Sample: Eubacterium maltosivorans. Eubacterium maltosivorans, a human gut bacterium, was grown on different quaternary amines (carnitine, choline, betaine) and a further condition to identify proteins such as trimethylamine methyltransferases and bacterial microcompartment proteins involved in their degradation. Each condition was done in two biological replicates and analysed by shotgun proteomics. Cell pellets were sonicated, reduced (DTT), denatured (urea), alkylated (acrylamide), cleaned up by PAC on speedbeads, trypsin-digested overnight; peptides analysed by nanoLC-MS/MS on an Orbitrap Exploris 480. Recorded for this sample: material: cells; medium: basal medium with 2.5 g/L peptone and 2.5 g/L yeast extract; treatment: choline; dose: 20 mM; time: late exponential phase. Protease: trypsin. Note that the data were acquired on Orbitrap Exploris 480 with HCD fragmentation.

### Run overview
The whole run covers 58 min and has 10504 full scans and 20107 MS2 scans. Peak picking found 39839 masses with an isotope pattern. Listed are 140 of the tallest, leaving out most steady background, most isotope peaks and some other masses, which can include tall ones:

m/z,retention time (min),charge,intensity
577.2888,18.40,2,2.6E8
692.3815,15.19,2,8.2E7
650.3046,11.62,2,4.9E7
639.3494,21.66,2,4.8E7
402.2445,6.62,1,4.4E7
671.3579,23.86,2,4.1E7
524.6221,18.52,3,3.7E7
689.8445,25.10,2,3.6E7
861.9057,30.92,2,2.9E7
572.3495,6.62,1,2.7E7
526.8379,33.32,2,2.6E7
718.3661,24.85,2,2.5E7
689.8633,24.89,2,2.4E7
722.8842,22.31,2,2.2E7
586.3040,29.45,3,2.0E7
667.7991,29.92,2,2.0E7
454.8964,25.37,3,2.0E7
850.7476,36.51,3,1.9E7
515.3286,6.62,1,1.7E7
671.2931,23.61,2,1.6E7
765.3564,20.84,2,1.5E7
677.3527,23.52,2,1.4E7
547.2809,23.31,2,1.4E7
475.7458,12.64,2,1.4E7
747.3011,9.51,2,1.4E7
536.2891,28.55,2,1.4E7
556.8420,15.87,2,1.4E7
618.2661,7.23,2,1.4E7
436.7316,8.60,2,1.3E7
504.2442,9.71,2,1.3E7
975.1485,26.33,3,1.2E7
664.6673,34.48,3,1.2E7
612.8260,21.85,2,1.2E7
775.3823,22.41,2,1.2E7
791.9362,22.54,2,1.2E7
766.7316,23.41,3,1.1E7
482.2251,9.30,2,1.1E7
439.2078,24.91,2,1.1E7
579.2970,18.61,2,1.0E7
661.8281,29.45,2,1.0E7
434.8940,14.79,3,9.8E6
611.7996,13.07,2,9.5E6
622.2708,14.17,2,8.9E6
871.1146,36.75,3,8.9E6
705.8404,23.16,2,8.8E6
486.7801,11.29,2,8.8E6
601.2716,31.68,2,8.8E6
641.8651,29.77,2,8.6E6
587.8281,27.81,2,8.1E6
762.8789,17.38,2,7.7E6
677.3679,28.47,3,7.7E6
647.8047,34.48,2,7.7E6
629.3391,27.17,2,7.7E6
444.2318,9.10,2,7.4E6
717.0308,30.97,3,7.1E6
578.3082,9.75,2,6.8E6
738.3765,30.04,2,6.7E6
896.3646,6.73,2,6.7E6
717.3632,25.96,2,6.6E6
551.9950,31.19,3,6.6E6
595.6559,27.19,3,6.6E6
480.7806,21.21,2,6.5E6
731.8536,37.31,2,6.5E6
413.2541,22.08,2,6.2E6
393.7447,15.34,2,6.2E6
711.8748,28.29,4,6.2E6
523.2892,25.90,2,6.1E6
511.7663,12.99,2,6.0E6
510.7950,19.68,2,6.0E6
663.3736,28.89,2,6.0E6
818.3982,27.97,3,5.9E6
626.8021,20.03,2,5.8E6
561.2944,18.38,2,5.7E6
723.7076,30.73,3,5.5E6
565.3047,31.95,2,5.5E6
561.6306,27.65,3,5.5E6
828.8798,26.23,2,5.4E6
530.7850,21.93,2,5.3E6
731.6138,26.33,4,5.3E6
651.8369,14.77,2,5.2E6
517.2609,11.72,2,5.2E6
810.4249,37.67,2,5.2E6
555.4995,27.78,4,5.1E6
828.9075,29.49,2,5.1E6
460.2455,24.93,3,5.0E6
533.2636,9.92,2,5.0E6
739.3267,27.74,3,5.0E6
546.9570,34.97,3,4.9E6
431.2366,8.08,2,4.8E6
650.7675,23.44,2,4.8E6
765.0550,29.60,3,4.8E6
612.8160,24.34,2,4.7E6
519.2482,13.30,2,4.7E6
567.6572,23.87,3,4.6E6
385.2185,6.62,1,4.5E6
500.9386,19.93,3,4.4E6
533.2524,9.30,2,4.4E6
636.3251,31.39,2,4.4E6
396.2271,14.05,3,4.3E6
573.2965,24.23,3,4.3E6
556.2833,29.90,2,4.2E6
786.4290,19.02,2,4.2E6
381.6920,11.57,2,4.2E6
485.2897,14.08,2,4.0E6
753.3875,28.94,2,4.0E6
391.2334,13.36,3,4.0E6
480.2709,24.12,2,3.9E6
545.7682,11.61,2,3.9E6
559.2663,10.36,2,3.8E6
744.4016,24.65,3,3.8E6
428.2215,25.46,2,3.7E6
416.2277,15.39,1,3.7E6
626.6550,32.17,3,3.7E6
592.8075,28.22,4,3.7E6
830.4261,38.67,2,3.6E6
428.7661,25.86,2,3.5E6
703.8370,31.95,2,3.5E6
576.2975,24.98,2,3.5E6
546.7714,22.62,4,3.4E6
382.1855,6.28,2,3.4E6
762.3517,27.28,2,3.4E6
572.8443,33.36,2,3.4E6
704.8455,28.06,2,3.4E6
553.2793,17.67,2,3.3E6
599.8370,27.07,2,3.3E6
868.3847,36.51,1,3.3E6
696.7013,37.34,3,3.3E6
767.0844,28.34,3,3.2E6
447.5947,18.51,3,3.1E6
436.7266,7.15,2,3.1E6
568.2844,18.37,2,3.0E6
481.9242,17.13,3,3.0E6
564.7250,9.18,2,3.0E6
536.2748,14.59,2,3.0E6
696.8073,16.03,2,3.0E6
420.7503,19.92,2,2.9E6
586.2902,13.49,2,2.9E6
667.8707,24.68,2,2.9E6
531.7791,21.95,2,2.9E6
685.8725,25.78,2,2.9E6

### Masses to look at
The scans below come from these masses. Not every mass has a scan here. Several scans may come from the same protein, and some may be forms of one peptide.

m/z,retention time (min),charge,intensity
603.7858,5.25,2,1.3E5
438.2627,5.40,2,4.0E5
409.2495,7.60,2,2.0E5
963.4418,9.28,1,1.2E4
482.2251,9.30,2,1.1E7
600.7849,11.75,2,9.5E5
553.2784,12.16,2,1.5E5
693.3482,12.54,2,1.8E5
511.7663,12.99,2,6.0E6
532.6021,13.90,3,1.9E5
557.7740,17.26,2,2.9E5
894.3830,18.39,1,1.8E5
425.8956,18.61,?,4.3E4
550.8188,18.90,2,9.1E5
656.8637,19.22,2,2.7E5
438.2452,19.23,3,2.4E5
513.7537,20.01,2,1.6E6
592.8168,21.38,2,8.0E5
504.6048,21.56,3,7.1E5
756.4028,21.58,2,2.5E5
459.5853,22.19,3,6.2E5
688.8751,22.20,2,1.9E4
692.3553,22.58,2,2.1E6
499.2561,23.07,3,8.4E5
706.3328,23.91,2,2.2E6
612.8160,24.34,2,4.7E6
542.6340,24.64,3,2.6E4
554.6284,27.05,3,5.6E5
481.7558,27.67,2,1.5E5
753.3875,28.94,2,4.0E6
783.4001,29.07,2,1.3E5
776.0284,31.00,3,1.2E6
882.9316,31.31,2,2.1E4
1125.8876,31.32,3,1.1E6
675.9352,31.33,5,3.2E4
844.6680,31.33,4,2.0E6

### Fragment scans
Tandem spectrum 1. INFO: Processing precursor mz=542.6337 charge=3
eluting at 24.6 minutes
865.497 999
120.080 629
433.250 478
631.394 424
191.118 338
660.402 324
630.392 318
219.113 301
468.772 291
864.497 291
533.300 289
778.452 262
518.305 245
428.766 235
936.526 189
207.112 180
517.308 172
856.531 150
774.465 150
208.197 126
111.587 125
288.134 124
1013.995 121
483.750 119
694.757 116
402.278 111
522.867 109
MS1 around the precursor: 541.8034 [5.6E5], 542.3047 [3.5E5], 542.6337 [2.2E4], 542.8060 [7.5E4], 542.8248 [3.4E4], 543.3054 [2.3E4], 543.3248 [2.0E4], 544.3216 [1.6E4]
Ions assigned: nothing assigned
Ranked matches: no peptide assigned

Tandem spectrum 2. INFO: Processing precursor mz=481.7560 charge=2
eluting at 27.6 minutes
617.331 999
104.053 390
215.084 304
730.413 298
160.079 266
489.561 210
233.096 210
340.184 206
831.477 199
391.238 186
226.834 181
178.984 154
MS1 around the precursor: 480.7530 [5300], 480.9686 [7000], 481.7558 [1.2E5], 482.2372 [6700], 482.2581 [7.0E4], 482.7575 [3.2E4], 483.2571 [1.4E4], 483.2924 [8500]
Ions assigned: 104.05 immonium M, 215.08 b2-H2O, 233.10 b2, 391.24 y3, 617.33 y5, 730.41 y6, 831.48 y7
Ranked matches:
1. MTIPEIMK (confidence 99%)
Protein: Methylenetetrahydrofolate reductase (CPZ25_004245, A0A4P9C5J5)

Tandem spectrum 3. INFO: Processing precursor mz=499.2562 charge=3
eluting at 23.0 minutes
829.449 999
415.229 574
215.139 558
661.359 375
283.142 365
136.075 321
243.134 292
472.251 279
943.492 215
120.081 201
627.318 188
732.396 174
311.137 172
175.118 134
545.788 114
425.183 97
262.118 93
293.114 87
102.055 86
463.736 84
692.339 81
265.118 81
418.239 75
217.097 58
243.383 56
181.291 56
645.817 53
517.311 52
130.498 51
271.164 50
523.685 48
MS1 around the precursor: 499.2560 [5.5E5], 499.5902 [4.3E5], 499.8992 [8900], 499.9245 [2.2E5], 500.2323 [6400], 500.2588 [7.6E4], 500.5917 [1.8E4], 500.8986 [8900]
Ions assigned: 102.06 immonium E, 120.08 immonium F, 136.08 immonium Y, 175.12 y1, 215.14 a2, 243.13 b2, 262.12 internal FN, 265.12 internal EY-CO, 283.14 internal YF-CO, 293.11 internal EY, 311.14 internal YF, 415.23 y8++, 418.24 y3, 425.18 internal YFN, 463.74 y9-NH3++, 472.25 y9++, 517.31 y4, 545.79 y10++, 627.32 y11++, 661.36 y6, 732.40 y7, 829.45 y8, 943.49 y9
Ranked matches:
1. LEYFNPAGSVKDR (confidence 99%)
Protein: Cysteine synthase (cysK, A0A4P9CC48)

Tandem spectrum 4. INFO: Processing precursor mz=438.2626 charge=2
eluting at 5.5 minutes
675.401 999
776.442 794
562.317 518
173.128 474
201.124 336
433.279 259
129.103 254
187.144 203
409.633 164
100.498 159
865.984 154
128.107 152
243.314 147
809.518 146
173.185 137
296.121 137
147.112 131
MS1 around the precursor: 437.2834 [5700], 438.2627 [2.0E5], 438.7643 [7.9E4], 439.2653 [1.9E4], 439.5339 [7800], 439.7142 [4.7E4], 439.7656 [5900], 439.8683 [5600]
Ions assigned: 129.10 y1-H2O, 147.11 y1, 173.13 a2, 201.12 b2, 433.28 y4, 562.32 y5, 675.40 y6, 776.44 y7
Ranked matches:
1. VTLETGKK (confidence 99%)
Protein: Pyruvate kinase (pyk, A0A4P9C721)

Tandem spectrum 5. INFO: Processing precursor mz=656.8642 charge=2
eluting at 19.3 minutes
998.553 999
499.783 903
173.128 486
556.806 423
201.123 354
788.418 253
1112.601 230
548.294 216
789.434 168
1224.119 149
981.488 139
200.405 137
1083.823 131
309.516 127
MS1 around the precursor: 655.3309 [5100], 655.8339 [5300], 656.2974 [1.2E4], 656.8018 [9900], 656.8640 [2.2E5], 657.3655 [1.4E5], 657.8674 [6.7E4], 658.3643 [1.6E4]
Ions assigned: 173.13 a2, 201.12 b2, 499.78 y8++, 548.29 y9-NH3++, 556.81 y9++, 788.42 y6, 998.55 y8, 1112.60 y9
Ranked matches:
1. SLNPIEENIRK (confidence 90%)
Protein: YicC family protein (CPZ25_006725, A0A4P9C8D9)

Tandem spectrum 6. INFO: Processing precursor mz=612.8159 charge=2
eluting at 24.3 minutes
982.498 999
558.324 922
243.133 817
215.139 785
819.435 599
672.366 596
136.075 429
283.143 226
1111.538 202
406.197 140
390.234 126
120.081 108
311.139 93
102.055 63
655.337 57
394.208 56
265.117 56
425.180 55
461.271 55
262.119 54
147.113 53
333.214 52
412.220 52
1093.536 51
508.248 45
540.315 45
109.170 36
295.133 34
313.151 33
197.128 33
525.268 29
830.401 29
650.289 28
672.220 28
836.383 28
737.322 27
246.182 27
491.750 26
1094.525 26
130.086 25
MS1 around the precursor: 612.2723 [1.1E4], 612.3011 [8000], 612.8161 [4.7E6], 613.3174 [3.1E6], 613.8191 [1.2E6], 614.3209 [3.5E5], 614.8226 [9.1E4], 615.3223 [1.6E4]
Against scan 3, the neutral mass is about 271.13 Da lighter. Recurring here: scan 3's b2. Moved by the same mass: scan 3's y3 to 147.11 (y1 here), y4 to 246.18 (y2 here), y6 to 390.23 (y4 here), y7 to 461.27 (y5 here), y8 to 558.32 (y6 here).
Ions assigned: 102.06 immonium E, 120.08 immonium F, 130.09 y1-NH3, 136.08 immonium Y, 147.11 y1, 215.14 a2, 243.13 b2, 246.18 y2, 262.12 internal FN, 283.14 internal YF-CO, 311.14 internal YF, 313.15 internal PAGS, 333.21 y3, 390.23 y4, 406.20 b3, 412.22 internal PAGSV, 425.18 internal YFN, 461.27 y5, 491.75 y9++, 540.32 y6-H2O, 558.32 y6, 655.34 y7-NH3, 672.37 y7, 819.44 y8, 982.50 y9, 1093.54 y10-H2O, 1111.54 y10
Ranked matches:
1. LEYFNPAGSVK (confidence 99%)
Protein: Cysteine synthase (cysK, A0A4P9CC48)

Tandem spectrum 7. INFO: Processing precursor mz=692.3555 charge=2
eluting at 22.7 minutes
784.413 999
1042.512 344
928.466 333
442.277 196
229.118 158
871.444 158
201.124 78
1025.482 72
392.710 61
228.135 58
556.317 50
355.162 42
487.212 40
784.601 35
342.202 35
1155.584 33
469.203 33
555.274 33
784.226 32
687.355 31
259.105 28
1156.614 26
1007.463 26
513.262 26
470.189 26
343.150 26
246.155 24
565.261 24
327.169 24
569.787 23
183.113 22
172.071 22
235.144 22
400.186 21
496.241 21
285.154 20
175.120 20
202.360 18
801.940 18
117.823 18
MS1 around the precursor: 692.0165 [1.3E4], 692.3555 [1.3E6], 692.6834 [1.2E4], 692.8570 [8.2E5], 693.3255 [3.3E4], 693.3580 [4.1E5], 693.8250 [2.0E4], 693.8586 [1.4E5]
Ions assigned: 172.07 internal NG, 175.12 y1, 201.12 a2, 228.14 internal IN, 229.12 b2, 246.16 y2, 259.11 internal NGS, 285.15 internal ING, 342.20 b3, 392.71 y7++, 400.19 internal DING, 442.28 y4, 496.24 b5-NH3, 513.26 b5, 556.32 y5, 569.79 y11-NH3++, 687.36 y6, 784.41 y7, 871.44 y8, 928.47 y9, 1025.48 y10-NH3, 1042.51 y10, 1155.58 y11
Ranked matches:
1. LDINGSPMNPVAR (confidence 99%)
Protein: V-type ATP synthase beta chain (atpB, A0A4P9C4Y7)

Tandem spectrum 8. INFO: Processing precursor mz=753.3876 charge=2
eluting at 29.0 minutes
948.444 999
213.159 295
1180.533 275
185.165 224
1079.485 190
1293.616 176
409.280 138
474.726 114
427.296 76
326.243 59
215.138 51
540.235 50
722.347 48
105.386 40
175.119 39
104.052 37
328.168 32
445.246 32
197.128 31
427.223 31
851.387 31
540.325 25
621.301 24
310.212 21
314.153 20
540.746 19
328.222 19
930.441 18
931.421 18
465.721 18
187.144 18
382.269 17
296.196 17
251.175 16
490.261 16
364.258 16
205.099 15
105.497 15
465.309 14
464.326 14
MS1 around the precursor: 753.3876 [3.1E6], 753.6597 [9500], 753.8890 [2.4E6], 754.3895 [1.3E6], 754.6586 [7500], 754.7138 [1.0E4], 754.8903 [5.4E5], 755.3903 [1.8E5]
Ions assigned: 104.05 immonium M, 175.12 y1, 185.17 a2, 187.14 internal LT-CO, 197.13 internal LT-H2O, 213.16 b2, 215.14 internal LT, 310.21 internal ILT-H2O, 326.24 b3, 328.22 internal ILT, 409.28 b4-H2O, 427.30 b4, 465.72 y8-H2O++, 474.73 y8++, 490.26 y4, 540.33 b5-H2O, 621.30 y5, 722.35 y6, 851.39 y7, 930.44 y8-H2O, 931.42 y8-NH3, 948.44 y8, 1079.49 y9, 1180.53 y10, 1293.62 y11
Ranked matches:
1. VILTMPETMSVER (confidence 99%)
Protein: Cysteine synthase (cysK, A0A4P9CC48)

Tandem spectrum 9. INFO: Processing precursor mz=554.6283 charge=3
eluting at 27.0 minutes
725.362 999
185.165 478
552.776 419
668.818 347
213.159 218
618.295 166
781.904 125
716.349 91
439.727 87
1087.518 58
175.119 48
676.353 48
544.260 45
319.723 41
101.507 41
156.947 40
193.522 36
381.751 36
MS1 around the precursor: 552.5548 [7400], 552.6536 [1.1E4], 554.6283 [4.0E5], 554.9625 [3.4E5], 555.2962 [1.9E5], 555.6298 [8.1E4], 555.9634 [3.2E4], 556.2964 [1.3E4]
Relative to scan 8, the neutral mass is about 156.10 Da heavier. Recurring here: that scan's b2 and y1. Shifted by that mass, divided by the ion's charge: scan 8's y8++ to 552.78 (y9++ here).
Ions assigned: 175.12 y1, 185.17 a2, 213.16 b2, 439.73 y7++, 544.26 y9-NH3++, 552.78 y9++, 618.30 y10++, 668.82 y11++, 716.35 y12-H2O++, 725.36 y12++, 781.90 y13++, 1087.52 y9-NH3
Ranked matches:
1. VILTMPETMSVERR (confidence 99%)
Protein: Cysteine synthase (cysK, A0A4P9CC48)

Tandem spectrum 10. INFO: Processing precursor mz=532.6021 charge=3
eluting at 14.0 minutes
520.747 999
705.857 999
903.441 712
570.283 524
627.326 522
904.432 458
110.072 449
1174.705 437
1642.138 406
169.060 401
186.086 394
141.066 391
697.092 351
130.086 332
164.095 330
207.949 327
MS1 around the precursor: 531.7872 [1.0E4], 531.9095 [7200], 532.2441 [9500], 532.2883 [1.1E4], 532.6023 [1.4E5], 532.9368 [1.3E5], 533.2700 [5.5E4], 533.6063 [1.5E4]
Ions assigned: 110.07 immonium H, 130.09 y1-NH3, 169.06 b2-NH3, 186.09 b2, 520.75 y10++, 570.28 y11++, 705.86 y14++, 903.44 y9
Ranked matches:
1. ANSAIVHGGYAEAHAK (confidence 90%)
Protein: FAD/NAD(P)-binding oxidoreductase (CPZ25_014625, A0A4P9CA88)

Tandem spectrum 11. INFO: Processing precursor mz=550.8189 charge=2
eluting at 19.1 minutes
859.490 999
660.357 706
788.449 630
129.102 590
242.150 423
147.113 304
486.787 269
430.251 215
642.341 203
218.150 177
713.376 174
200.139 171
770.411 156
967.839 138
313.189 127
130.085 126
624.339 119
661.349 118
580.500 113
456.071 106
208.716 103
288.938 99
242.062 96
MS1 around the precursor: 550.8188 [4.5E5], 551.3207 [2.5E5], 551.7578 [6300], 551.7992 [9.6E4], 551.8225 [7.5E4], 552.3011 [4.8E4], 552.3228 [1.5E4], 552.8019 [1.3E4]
Ions assigned: 129.10 y1-H2O, 130.09 y1-NH3, 147.11 y1, 200.14 y2-H2O, 218.15 y2, 242.15 b3, 313.19 b4, 430.25 y8++, 486.79 y9++, 624.34 b7-NH3, 642.34 y6-H2O, 660.36 y6, 770.41 b8, 788.45 y7, 859.49 y8
Ranked matches:
1. GAIAKAEELAK (confidence 99%)
Protein: Cysteine synthase (cysK, A0A4P9CC48)

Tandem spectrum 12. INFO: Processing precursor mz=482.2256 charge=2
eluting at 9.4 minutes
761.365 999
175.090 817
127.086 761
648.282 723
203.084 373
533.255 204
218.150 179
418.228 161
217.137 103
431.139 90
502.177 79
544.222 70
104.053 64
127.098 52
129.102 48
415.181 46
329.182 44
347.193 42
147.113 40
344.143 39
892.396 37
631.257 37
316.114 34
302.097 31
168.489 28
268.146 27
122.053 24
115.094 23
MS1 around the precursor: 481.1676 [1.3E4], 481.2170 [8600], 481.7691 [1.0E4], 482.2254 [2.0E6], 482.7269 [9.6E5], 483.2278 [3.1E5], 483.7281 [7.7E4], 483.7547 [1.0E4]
Ions assigned: 104.05 immonium M, 129.10 y1-H2O, 147.11 y1, 175.09 a2, 203.08 b2, 218.15 y2, 302.10 internal DDA, 316.11 internal DAE, 329.18 y3-H2O, 344.14 internal IDD, 347.19 y3, 415.18 internal IDDA, 418.23 y4, 431.14 internal DDAE, 533.26 y5, 631.26 y6-NH3, 648.28 y6, 761.37 y7
Ranked matches:
1. AMIDDAEAK (confidence 99%)
Protein: Cysteine synthase (cysK, A0A4P9CC48)

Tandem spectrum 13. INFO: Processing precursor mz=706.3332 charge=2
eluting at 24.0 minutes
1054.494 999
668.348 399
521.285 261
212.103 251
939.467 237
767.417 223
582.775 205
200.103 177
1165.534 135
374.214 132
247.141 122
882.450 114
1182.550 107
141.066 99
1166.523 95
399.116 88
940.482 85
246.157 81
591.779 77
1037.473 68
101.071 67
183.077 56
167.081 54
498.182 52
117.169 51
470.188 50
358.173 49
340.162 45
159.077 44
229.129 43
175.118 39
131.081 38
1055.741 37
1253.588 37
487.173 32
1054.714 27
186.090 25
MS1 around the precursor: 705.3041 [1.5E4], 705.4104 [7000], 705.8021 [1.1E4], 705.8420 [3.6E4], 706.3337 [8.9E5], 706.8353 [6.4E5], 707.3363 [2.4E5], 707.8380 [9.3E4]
Ions assigned: 101.07 immonium Q, 131.08 a2, 141.07 b2-H2O, 159.08 b2, 175.12 y1, 200.10 internal AQ, 212.10 b3-H2O, 229.13 y2-NH3, 246.16 y2, 340.16 b4-H2O, 358.17 b4, 374.21 y3, 521.29 y4, 582.78 y10-H2O++, 591.78 y10++, 668.35 y5, 767.42 y6, 882.45 y7, 939.47 y8, 1037.47 y9-NH3, 1054.49 y9, 1165.53 y10-NH3, 1166.52 b11, 1182.55 y10, 1253.59 y11
Ranked matches:
1. GTAQN[+0.9840]GDVFFQAR (confidence 99%)
Protein: Pyruvate:ferredoxin oxidoreductase (nifJ, A0A4P9C5U9)

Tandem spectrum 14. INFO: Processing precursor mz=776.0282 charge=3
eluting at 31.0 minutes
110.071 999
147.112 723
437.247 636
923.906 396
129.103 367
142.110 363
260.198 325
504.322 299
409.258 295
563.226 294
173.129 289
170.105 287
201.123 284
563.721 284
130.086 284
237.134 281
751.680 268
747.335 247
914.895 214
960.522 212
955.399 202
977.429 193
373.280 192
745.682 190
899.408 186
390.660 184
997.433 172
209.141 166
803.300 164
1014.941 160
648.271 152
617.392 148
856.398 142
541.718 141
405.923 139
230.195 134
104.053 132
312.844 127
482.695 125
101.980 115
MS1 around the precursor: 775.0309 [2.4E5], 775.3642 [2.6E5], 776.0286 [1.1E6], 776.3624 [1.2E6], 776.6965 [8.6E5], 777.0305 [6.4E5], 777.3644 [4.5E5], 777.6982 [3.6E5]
Ions assigned: nothing assigned
Ranked matches: none found

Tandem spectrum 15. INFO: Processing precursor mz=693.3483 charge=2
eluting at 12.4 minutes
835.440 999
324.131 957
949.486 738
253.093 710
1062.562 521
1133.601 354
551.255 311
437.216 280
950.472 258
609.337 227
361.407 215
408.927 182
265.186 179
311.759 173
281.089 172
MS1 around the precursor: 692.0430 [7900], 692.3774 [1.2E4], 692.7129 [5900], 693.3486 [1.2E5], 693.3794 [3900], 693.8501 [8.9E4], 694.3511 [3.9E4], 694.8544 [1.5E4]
Ions assigned: 253.09 b2, 324.13 b3, 437.22 b4, 551.26 b5, 609.34 y5, 835.44 y7, 949.49 y8, 1062.56 y9, 1133.60 y10
Ranked matches:
1. DHALNPEHPVTR (confidence 90%)
Protein: Pyruvate:ferredoxin oxidoreductase (nifJ, A0A4P9C5U9)

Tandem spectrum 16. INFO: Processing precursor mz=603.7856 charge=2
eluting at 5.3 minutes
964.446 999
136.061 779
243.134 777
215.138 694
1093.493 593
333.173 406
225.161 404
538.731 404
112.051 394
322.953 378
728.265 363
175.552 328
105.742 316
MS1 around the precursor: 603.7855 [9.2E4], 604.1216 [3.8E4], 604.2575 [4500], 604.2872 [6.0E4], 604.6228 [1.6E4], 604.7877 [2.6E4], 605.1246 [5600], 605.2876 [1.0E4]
Ions assigned: 215.14 a2, 243.13 b2, 333.17 y3, 538.73 y9-NH3++, 964.45 y8, 1093.49 y9
Ranked matches:
1. IEEMNEKGEK (confidence 90%)
Protein: Small ribosomal subunit protein uS19 (rpsS, A0A4P9CAB9)

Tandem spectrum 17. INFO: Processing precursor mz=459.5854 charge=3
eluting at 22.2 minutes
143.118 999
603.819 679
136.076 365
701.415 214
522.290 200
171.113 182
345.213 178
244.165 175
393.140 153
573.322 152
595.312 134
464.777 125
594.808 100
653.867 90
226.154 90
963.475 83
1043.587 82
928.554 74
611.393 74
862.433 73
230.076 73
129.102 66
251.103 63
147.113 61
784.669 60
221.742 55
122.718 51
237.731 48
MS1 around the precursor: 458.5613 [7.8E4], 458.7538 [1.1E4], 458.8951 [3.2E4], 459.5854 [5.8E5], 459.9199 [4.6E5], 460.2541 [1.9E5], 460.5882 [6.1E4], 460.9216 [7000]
Ions assigned: 129.10 y1-H2O, 136.08 immonium Y, 143.12 a2, 147.11 y1, 171.11 b2, 226.15 y2-H2O, 230.08 internal DN, 244.17 y2, 345.21 y3, 393.14 internal YDN, 464.78 y8++, 522.29 y9++, 573.32 y5, 595.31 y10-NH3++, 603.82 y10++, 701.42 y6, 928.55 y8
Ranked matches:
1. AVYDNLKLDTPK (confidence 99%)
Protein: Pyruvate:ferredoxin oxidoreductase (nifJ, A0A4P9C5U9)

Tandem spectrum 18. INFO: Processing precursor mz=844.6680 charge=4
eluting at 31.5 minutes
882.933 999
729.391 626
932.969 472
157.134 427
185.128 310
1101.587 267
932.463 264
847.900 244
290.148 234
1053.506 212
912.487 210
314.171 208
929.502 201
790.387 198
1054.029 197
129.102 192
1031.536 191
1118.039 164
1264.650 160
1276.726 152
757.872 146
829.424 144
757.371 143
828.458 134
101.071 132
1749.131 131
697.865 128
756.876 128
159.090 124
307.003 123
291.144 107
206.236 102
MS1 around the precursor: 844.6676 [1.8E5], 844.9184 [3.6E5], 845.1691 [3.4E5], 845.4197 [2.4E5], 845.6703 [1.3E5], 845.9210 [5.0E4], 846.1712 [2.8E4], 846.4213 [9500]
Ions assigned: 101.07 immonium Q, 157.13 a2, 159.09 immonium W, 185.13 b2, 290.15 y2, 314.17 b3, 729.39 y6, 756.88 b13++, 757.37 b13++ M+1, 757.87 b13++ M+2, 790.39 y13++, 828.46 y7, 882.93 y15++, 912.49 b8, 929.50 y8, 932.46 y16++, 932.97 y16++ M+1, 1053.51 y18++, 1101.59 y10, 1118.04 y19++, 1264.65 y11
Ranked matches:
1. ALEMKPLETQENQVANWEYATTVPVKDDR (confidence 99%)
Protein: Pyruvate:ferredoxin oxidoreductase (nifJ, A0A4P9C5U9)

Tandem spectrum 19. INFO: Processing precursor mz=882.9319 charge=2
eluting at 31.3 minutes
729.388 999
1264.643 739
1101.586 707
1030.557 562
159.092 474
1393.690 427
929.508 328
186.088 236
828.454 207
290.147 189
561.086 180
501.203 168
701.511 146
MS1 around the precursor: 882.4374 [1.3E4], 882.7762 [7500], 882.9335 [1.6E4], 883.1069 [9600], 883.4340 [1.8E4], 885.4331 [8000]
Relative to scan 18, the neutral mass is about 1610.79 Da lighter. The two peak together, so the shorter may have broken off the longer in the ion source. Recurring here: scan 18's y2, y6, y7, y8, y10 and y11.
Ions assigned: 159.09 immonium W, 186.09 b2, 290.15 y2, 501.20 b4, 729.39 y6, 828.45 y7, 929.51 y8, 1030.56 y9, 1101.59 y10, 1264.64 y11, 1393.69 y12
Ranked matches:
1. ANWEYATTVPVKDDR (confidence 99%)
Protein: Pyruvate:ferredoxin oxidoreductase (nifJ, A0A4P9C5U9)

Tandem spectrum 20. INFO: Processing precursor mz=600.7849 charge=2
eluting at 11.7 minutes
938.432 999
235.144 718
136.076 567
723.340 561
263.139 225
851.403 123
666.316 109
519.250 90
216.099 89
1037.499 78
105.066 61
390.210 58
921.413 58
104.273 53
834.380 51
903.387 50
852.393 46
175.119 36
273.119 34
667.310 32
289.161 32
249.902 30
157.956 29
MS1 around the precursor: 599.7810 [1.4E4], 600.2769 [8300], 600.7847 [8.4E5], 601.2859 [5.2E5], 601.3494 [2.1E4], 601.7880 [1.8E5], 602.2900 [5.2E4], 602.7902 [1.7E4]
Ions assigned: 136.08 immonium Y, 175.12 y1, 216.10 internal SQ, 235.14 a2, 263.14 b2, 273.12 internal SQG, 289.16 y2, 390.21 y3, 519.25 y4, 666.32 y5, 723.34 y6, 834.38 y7-NH3, 851.40 y7, 921.41 y8-NH3, 938.43 y8, 1037.50 y9
Ranked matches:
1. YVSQGFETNR (confidence 99%)
Protein: V-type ATP synthase beta chain (atpB, A0A4P9C4Y7)

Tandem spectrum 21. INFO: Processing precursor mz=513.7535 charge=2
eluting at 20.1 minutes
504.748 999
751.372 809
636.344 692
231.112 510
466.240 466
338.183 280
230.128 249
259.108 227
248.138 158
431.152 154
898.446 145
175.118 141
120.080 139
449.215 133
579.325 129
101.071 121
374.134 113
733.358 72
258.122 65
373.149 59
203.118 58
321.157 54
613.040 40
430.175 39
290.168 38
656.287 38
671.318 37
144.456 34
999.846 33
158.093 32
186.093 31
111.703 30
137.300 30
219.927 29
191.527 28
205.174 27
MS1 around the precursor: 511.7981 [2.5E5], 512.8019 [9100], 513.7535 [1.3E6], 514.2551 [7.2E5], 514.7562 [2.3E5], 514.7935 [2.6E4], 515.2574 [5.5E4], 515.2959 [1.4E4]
Ions assigned: 101.07 a1, 120.08 immonium F, 158.09 y1-NH3, 175.12 y1, 248.14 a2, 258.12 b2-H2O, 259.11 b2-NH3, 290.17 y4++, 321.16 y2-NH3, 338.18 y2, 373.15 b3-H2O, 374.13 b3-NH3, 430.18 b4-H2O, 431.15 b4-NH3, 449.22 y3-NH3, 466.24 y3, 504.75 precursor-H2O++, 579.33 y4, 636.34 y5, 671.32 b6-H2O, 733.36 y6-H2O, 751.37 y6, 898.45 y7
Ranked matches:
1. QFDGLQYR (confidence 99%)
Protein: Pyruvate:ferredoxin oxidoreductase (nifJ, A0A4P9C5U9)

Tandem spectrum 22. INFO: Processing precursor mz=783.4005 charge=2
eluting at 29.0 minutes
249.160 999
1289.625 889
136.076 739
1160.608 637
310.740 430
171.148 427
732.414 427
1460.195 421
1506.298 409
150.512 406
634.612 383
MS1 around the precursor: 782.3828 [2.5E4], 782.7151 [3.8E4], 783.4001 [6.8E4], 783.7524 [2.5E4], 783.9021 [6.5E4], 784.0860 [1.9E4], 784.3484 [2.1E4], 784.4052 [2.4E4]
Ions assigned: 136.08 immonium Y, 249.16 a2, 732.41 y6, 1160.61 y10, 1289.63 y11
Ranked matches:
1. YLEGEEITIEEIK (confidence 90%)
Protein: Elongation factor G (fusA, A0A4P9C8N5)

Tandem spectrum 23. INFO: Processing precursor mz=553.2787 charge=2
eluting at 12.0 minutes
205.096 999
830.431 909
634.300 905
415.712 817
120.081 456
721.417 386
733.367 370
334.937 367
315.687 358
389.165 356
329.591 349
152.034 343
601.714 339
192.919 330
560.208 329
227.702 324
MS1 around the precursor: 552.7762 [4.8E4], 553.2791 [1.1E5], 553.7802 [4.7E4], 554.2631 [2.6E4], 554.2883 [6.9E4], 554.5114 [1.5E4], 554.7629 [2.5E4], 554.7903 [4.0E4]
Ions assigned: 120.08 immonium F, 205.10 b2, 415.71 y8++, 634.30 y6, 733.37 y7, 830.43 y8
Ranked matches:
1. FGAPVGATEEK (confidence 90%)
Protein: Uncharacterized protein (CPZ25_001485, A0A4P9C635)

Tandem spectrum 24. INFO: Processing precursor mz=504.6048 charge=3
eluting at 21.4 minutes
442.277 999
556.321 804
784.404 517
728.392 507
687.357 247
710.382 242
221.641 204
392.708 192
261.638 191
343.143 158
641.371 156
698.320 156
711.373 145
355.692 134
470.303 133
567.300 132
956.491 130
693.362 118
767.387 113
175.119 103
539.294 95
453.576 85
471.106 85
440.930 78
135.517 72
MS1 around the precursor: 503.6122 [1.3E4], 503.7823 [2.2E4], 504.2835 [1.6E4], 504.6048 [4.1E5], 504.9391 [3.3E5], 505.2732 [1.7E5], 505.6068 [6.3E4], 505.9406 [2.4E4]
Relative to scan 7, the neutral mass is about 128.10 Da heavier. The peaks in common include scan 7's y1, y4, y5, y6, y7 and y7++. Moved by the same mass: that scan's b3 to 470.30 (b4 here), b5 to 641.37 (b6 here).
Ions assigned: 175.12 y1, 221.64 y4++, 343.14 internal PMN, 355.69 b7-H2O++, 392.71 y7++, 442.28 y4, 470.30 b4, 539.29 y5-NH3, 556.32 y5, 641.37 b6, 687.36 y6, 710.38 b7-H2O, 711.37 b7-NH3, 728.39 b7, 767.39 y7-NH3, 784.40 y7, 956.49 b9
Ranked matches:
1. KLDINGSPMNPVAR (confidence 99%)
Protein: V-type ATP synthase beta chain (atpB, A0A4P9C4Y7)

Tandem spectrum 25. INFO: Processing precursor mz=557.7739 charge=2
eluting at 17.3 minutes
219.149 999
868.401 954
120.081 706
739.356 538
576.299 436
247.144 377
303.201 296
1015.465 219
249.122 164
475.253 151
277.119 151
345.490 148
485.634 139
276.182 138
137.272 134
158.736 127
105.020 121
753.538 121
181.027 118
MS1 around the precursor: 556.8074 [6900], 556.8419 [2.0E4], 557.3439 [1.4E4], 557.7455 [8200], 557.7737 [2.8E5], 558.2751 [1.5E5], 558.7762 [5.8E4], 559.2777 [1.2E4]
Ions assigned: 120.08 immonium F, 219.15 a2, 247.14 b2, 249.12 internal FE-CO, 277.12 internal FE, 303.20 y3, 475.25 y5, 576.30 y6, 739.36 y7, 868.40 y8, 1015.47 y9
Ranked matches:
1. VFEYTGDGVK (confidence 99%)
Protein: Aconitate hydratase (CPZ25_009785, A0A4P9C822)

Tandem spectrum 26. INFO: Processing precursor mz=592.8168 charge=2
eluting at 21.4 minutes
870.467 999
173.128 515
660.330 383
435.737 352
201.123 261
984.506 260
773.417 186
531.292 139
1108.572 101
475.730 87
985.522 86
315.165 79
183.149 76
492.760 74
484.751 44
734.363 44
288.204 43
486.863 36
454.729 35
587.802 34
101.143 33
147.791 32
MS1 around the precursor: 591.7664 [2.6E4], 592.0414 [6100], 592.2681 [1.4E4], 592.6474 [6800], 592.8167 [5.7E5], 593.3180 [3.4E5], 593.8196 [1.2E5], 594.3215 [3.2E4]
Relative to scan 5, this peptide measures about 128.09 Da lighter. Recurring here: that scan's b2. Moved by the same mass, divided by the ion's charge: that scan's y6 to 660.33 (y5 here), y8 to 870.47 (y7 here), y8++ to 435.74 (y7++ here), y9 to 984.51 (y8 here), y9++ to 492.76 (y8++ here).
Ions assigned: 173.13 a2, 201.12 b2, 288.20 y2, 315.17 b3, 435.74 y7++, 492.76 y8++, 531.29 y4, 660.33 y5, 773.42 y6, 870.47 y7, 984.51 y8
Ranked matches:
1. SLNPIEENIR (confidence 99%)
Protein: YicC family protein (CPZ25_006725, A0A4P9C8D9)

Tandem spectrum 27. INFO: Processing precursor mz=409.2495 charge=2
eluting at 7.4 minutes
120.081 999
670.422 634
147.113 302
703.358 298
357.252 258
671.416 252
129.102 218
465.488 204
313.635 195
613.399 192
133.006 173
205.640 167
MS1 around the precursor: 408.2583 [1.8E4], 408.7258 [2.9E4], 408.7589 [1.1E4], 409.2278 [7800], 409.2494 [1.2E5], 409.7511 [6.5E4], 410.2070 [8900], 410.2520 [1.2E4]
Ions assigned: 120.08 immonium F, 129.10 y1-H2O, 147.11 y1, 357.25 y3, 613.40 y5, 670.42 y6
Ranked matches:
1. FGKQPIK (confidence 98%)
Protein: Pyruvate:ferredoxin oxidoreductase (nifJ, A0A4P9C5U9)

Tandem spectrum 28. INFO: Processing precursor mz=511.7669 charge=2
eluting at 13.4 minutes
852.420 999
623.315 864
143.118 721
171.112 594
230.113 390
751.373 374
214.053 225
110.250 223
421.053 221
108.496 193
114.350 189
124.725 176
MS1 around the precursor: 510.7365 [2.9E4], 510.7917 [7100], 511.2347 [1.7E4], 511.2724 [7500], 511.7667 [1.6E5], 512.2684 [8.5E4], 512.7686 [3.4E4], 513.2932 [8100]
Ions assigned: 143.12 a2, 171.11 b2, 230.11 internal TQ, 623.32 y5, 751.37 y6, 852.42 y7
Ranked matches:
1. AVTQLYGDR (confidence 90%)
Protein: Pyruvate:ferredoxin oxidoreductase (nifJ, A0A4P9C5U9)

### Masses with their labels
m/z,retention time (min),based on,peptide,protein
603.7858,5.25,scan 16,IEEMNEKGEK,rpsS
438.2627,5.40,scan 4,VTLETGKK,pyk
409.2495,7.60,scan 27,FGKQPIK,nifJ
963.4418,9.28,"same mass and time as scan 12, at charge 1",AMIDDAEAK,cysK
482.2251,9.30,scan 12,AMIDDAEAK,cysK
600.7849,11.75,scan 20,YVSQGFETNR,atpB
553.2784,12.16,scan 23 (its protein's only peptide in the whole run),FGAPVGATEEK,Uncharacterized protein (A0A4P9C635) (rests on one peptide)
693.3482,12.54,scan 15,DHALNPEHPVTR,nifJ
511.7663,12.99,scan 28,AVTQLYGDR,nifJ
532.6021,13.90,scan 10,ANSAIVHGGYAEAHAK,FAD/NAD(P)-binding oxidoreductase (A0A4P9CA88)
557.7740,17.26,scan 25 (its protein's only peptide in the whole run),VFEYTGDGVK,Aconitate hydratase (A0A4P9C822) (rests on one peptide)
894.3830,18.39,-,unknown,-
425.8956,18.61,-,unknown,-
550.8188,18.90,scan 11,GAIAKAEELAK,cysK
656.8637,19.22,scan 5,SLNPIEENIRK,YicC family protein (A0A4P9C8D9)
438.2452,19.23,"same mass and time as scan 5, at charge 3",SLNPIEENIRK,YicC family protein (A0A4P9C8D9)
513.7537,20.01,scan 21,QFDGLQYR,nifJ
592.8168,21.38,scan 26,SLNPIEENIR,YicC family protein (A0A4P9C8D9)
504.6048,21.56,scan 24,KLDINGSPMNPVAR,atpB
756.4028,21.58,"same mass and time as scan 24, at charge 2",KLDINGSPMNPVAR,atpB
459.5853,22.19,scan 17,AVYDNLKLDTPK,nifJ
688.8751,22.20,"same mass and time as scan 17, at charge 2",AVYDNLKLDTPK,nifJ
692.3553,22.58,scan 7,LDINGSPMNPVAR,atpB
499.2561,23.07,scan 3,LEYFNPAGSVKDR,cysK
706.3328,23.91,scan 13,GTAQN[+0.9840]GDVFFQAR,nifJ
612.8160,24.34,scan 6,LEYFNPAGSVK,cysK
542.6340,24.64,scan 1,unknown,-
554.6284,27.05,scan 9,VILTMPETMSVERR,cysK
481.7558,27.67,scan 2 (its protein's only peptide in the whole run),MTIPEIMK,Methylenetetrahydrofolate reductase (A0A4P9C5J5) (rests on one peptide)
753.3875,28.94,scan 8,VILTMPETMSVER,cysK
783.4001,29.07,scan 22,YLEGEEITIEEIK,fusA
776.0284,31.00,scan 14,unknown,-
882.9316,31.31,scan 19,ANWEYATTVPVKDDR,nifJ
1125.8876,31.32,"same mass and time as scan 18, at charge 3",ALEMKPLETQENQVANWEYATTVPVKDDR,nifJ
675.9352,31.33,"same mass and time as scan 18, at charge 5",ALEMKPLETQENQVANWEYATTVPVKDDR,nifJ
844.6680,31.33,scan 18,ALEMKPLETQENQVANWEYATTVPVKDDR,nifJ

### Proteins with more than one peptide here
- Scans 3, 6, 8, 9, 11 and 12: 6 peptides of Cysteine synthase (cysK, A0A4P9CC48). These scans cover residues 37-49, 53-61, 93-106 and 127-137 of its 310 residues.
- Scans 5 and 26: 2 peptides of YicC family protein (CPZ25_006725, A0A4P9C8D9). These scans cover residues 40-50 of its 293 residues.
- Scans 7, 20 and 24: 3 peptides of V-type ATP synthase beta chain (atpB, A0A4P9C4Y7). These scans cover residues 108-121 and 412-421 of its 469 residues.
- Scans 13, 15, 17, 18, 19, 21, 27 and 28: 8 peptides of Pyruvate:ferredoxin oxidoreductase (nifJ, A0A4P9C5U9). These scans cover residues 205-229, 376-387, 469-475, 732-739, 763-791 and 824-832 of its 1178 residues.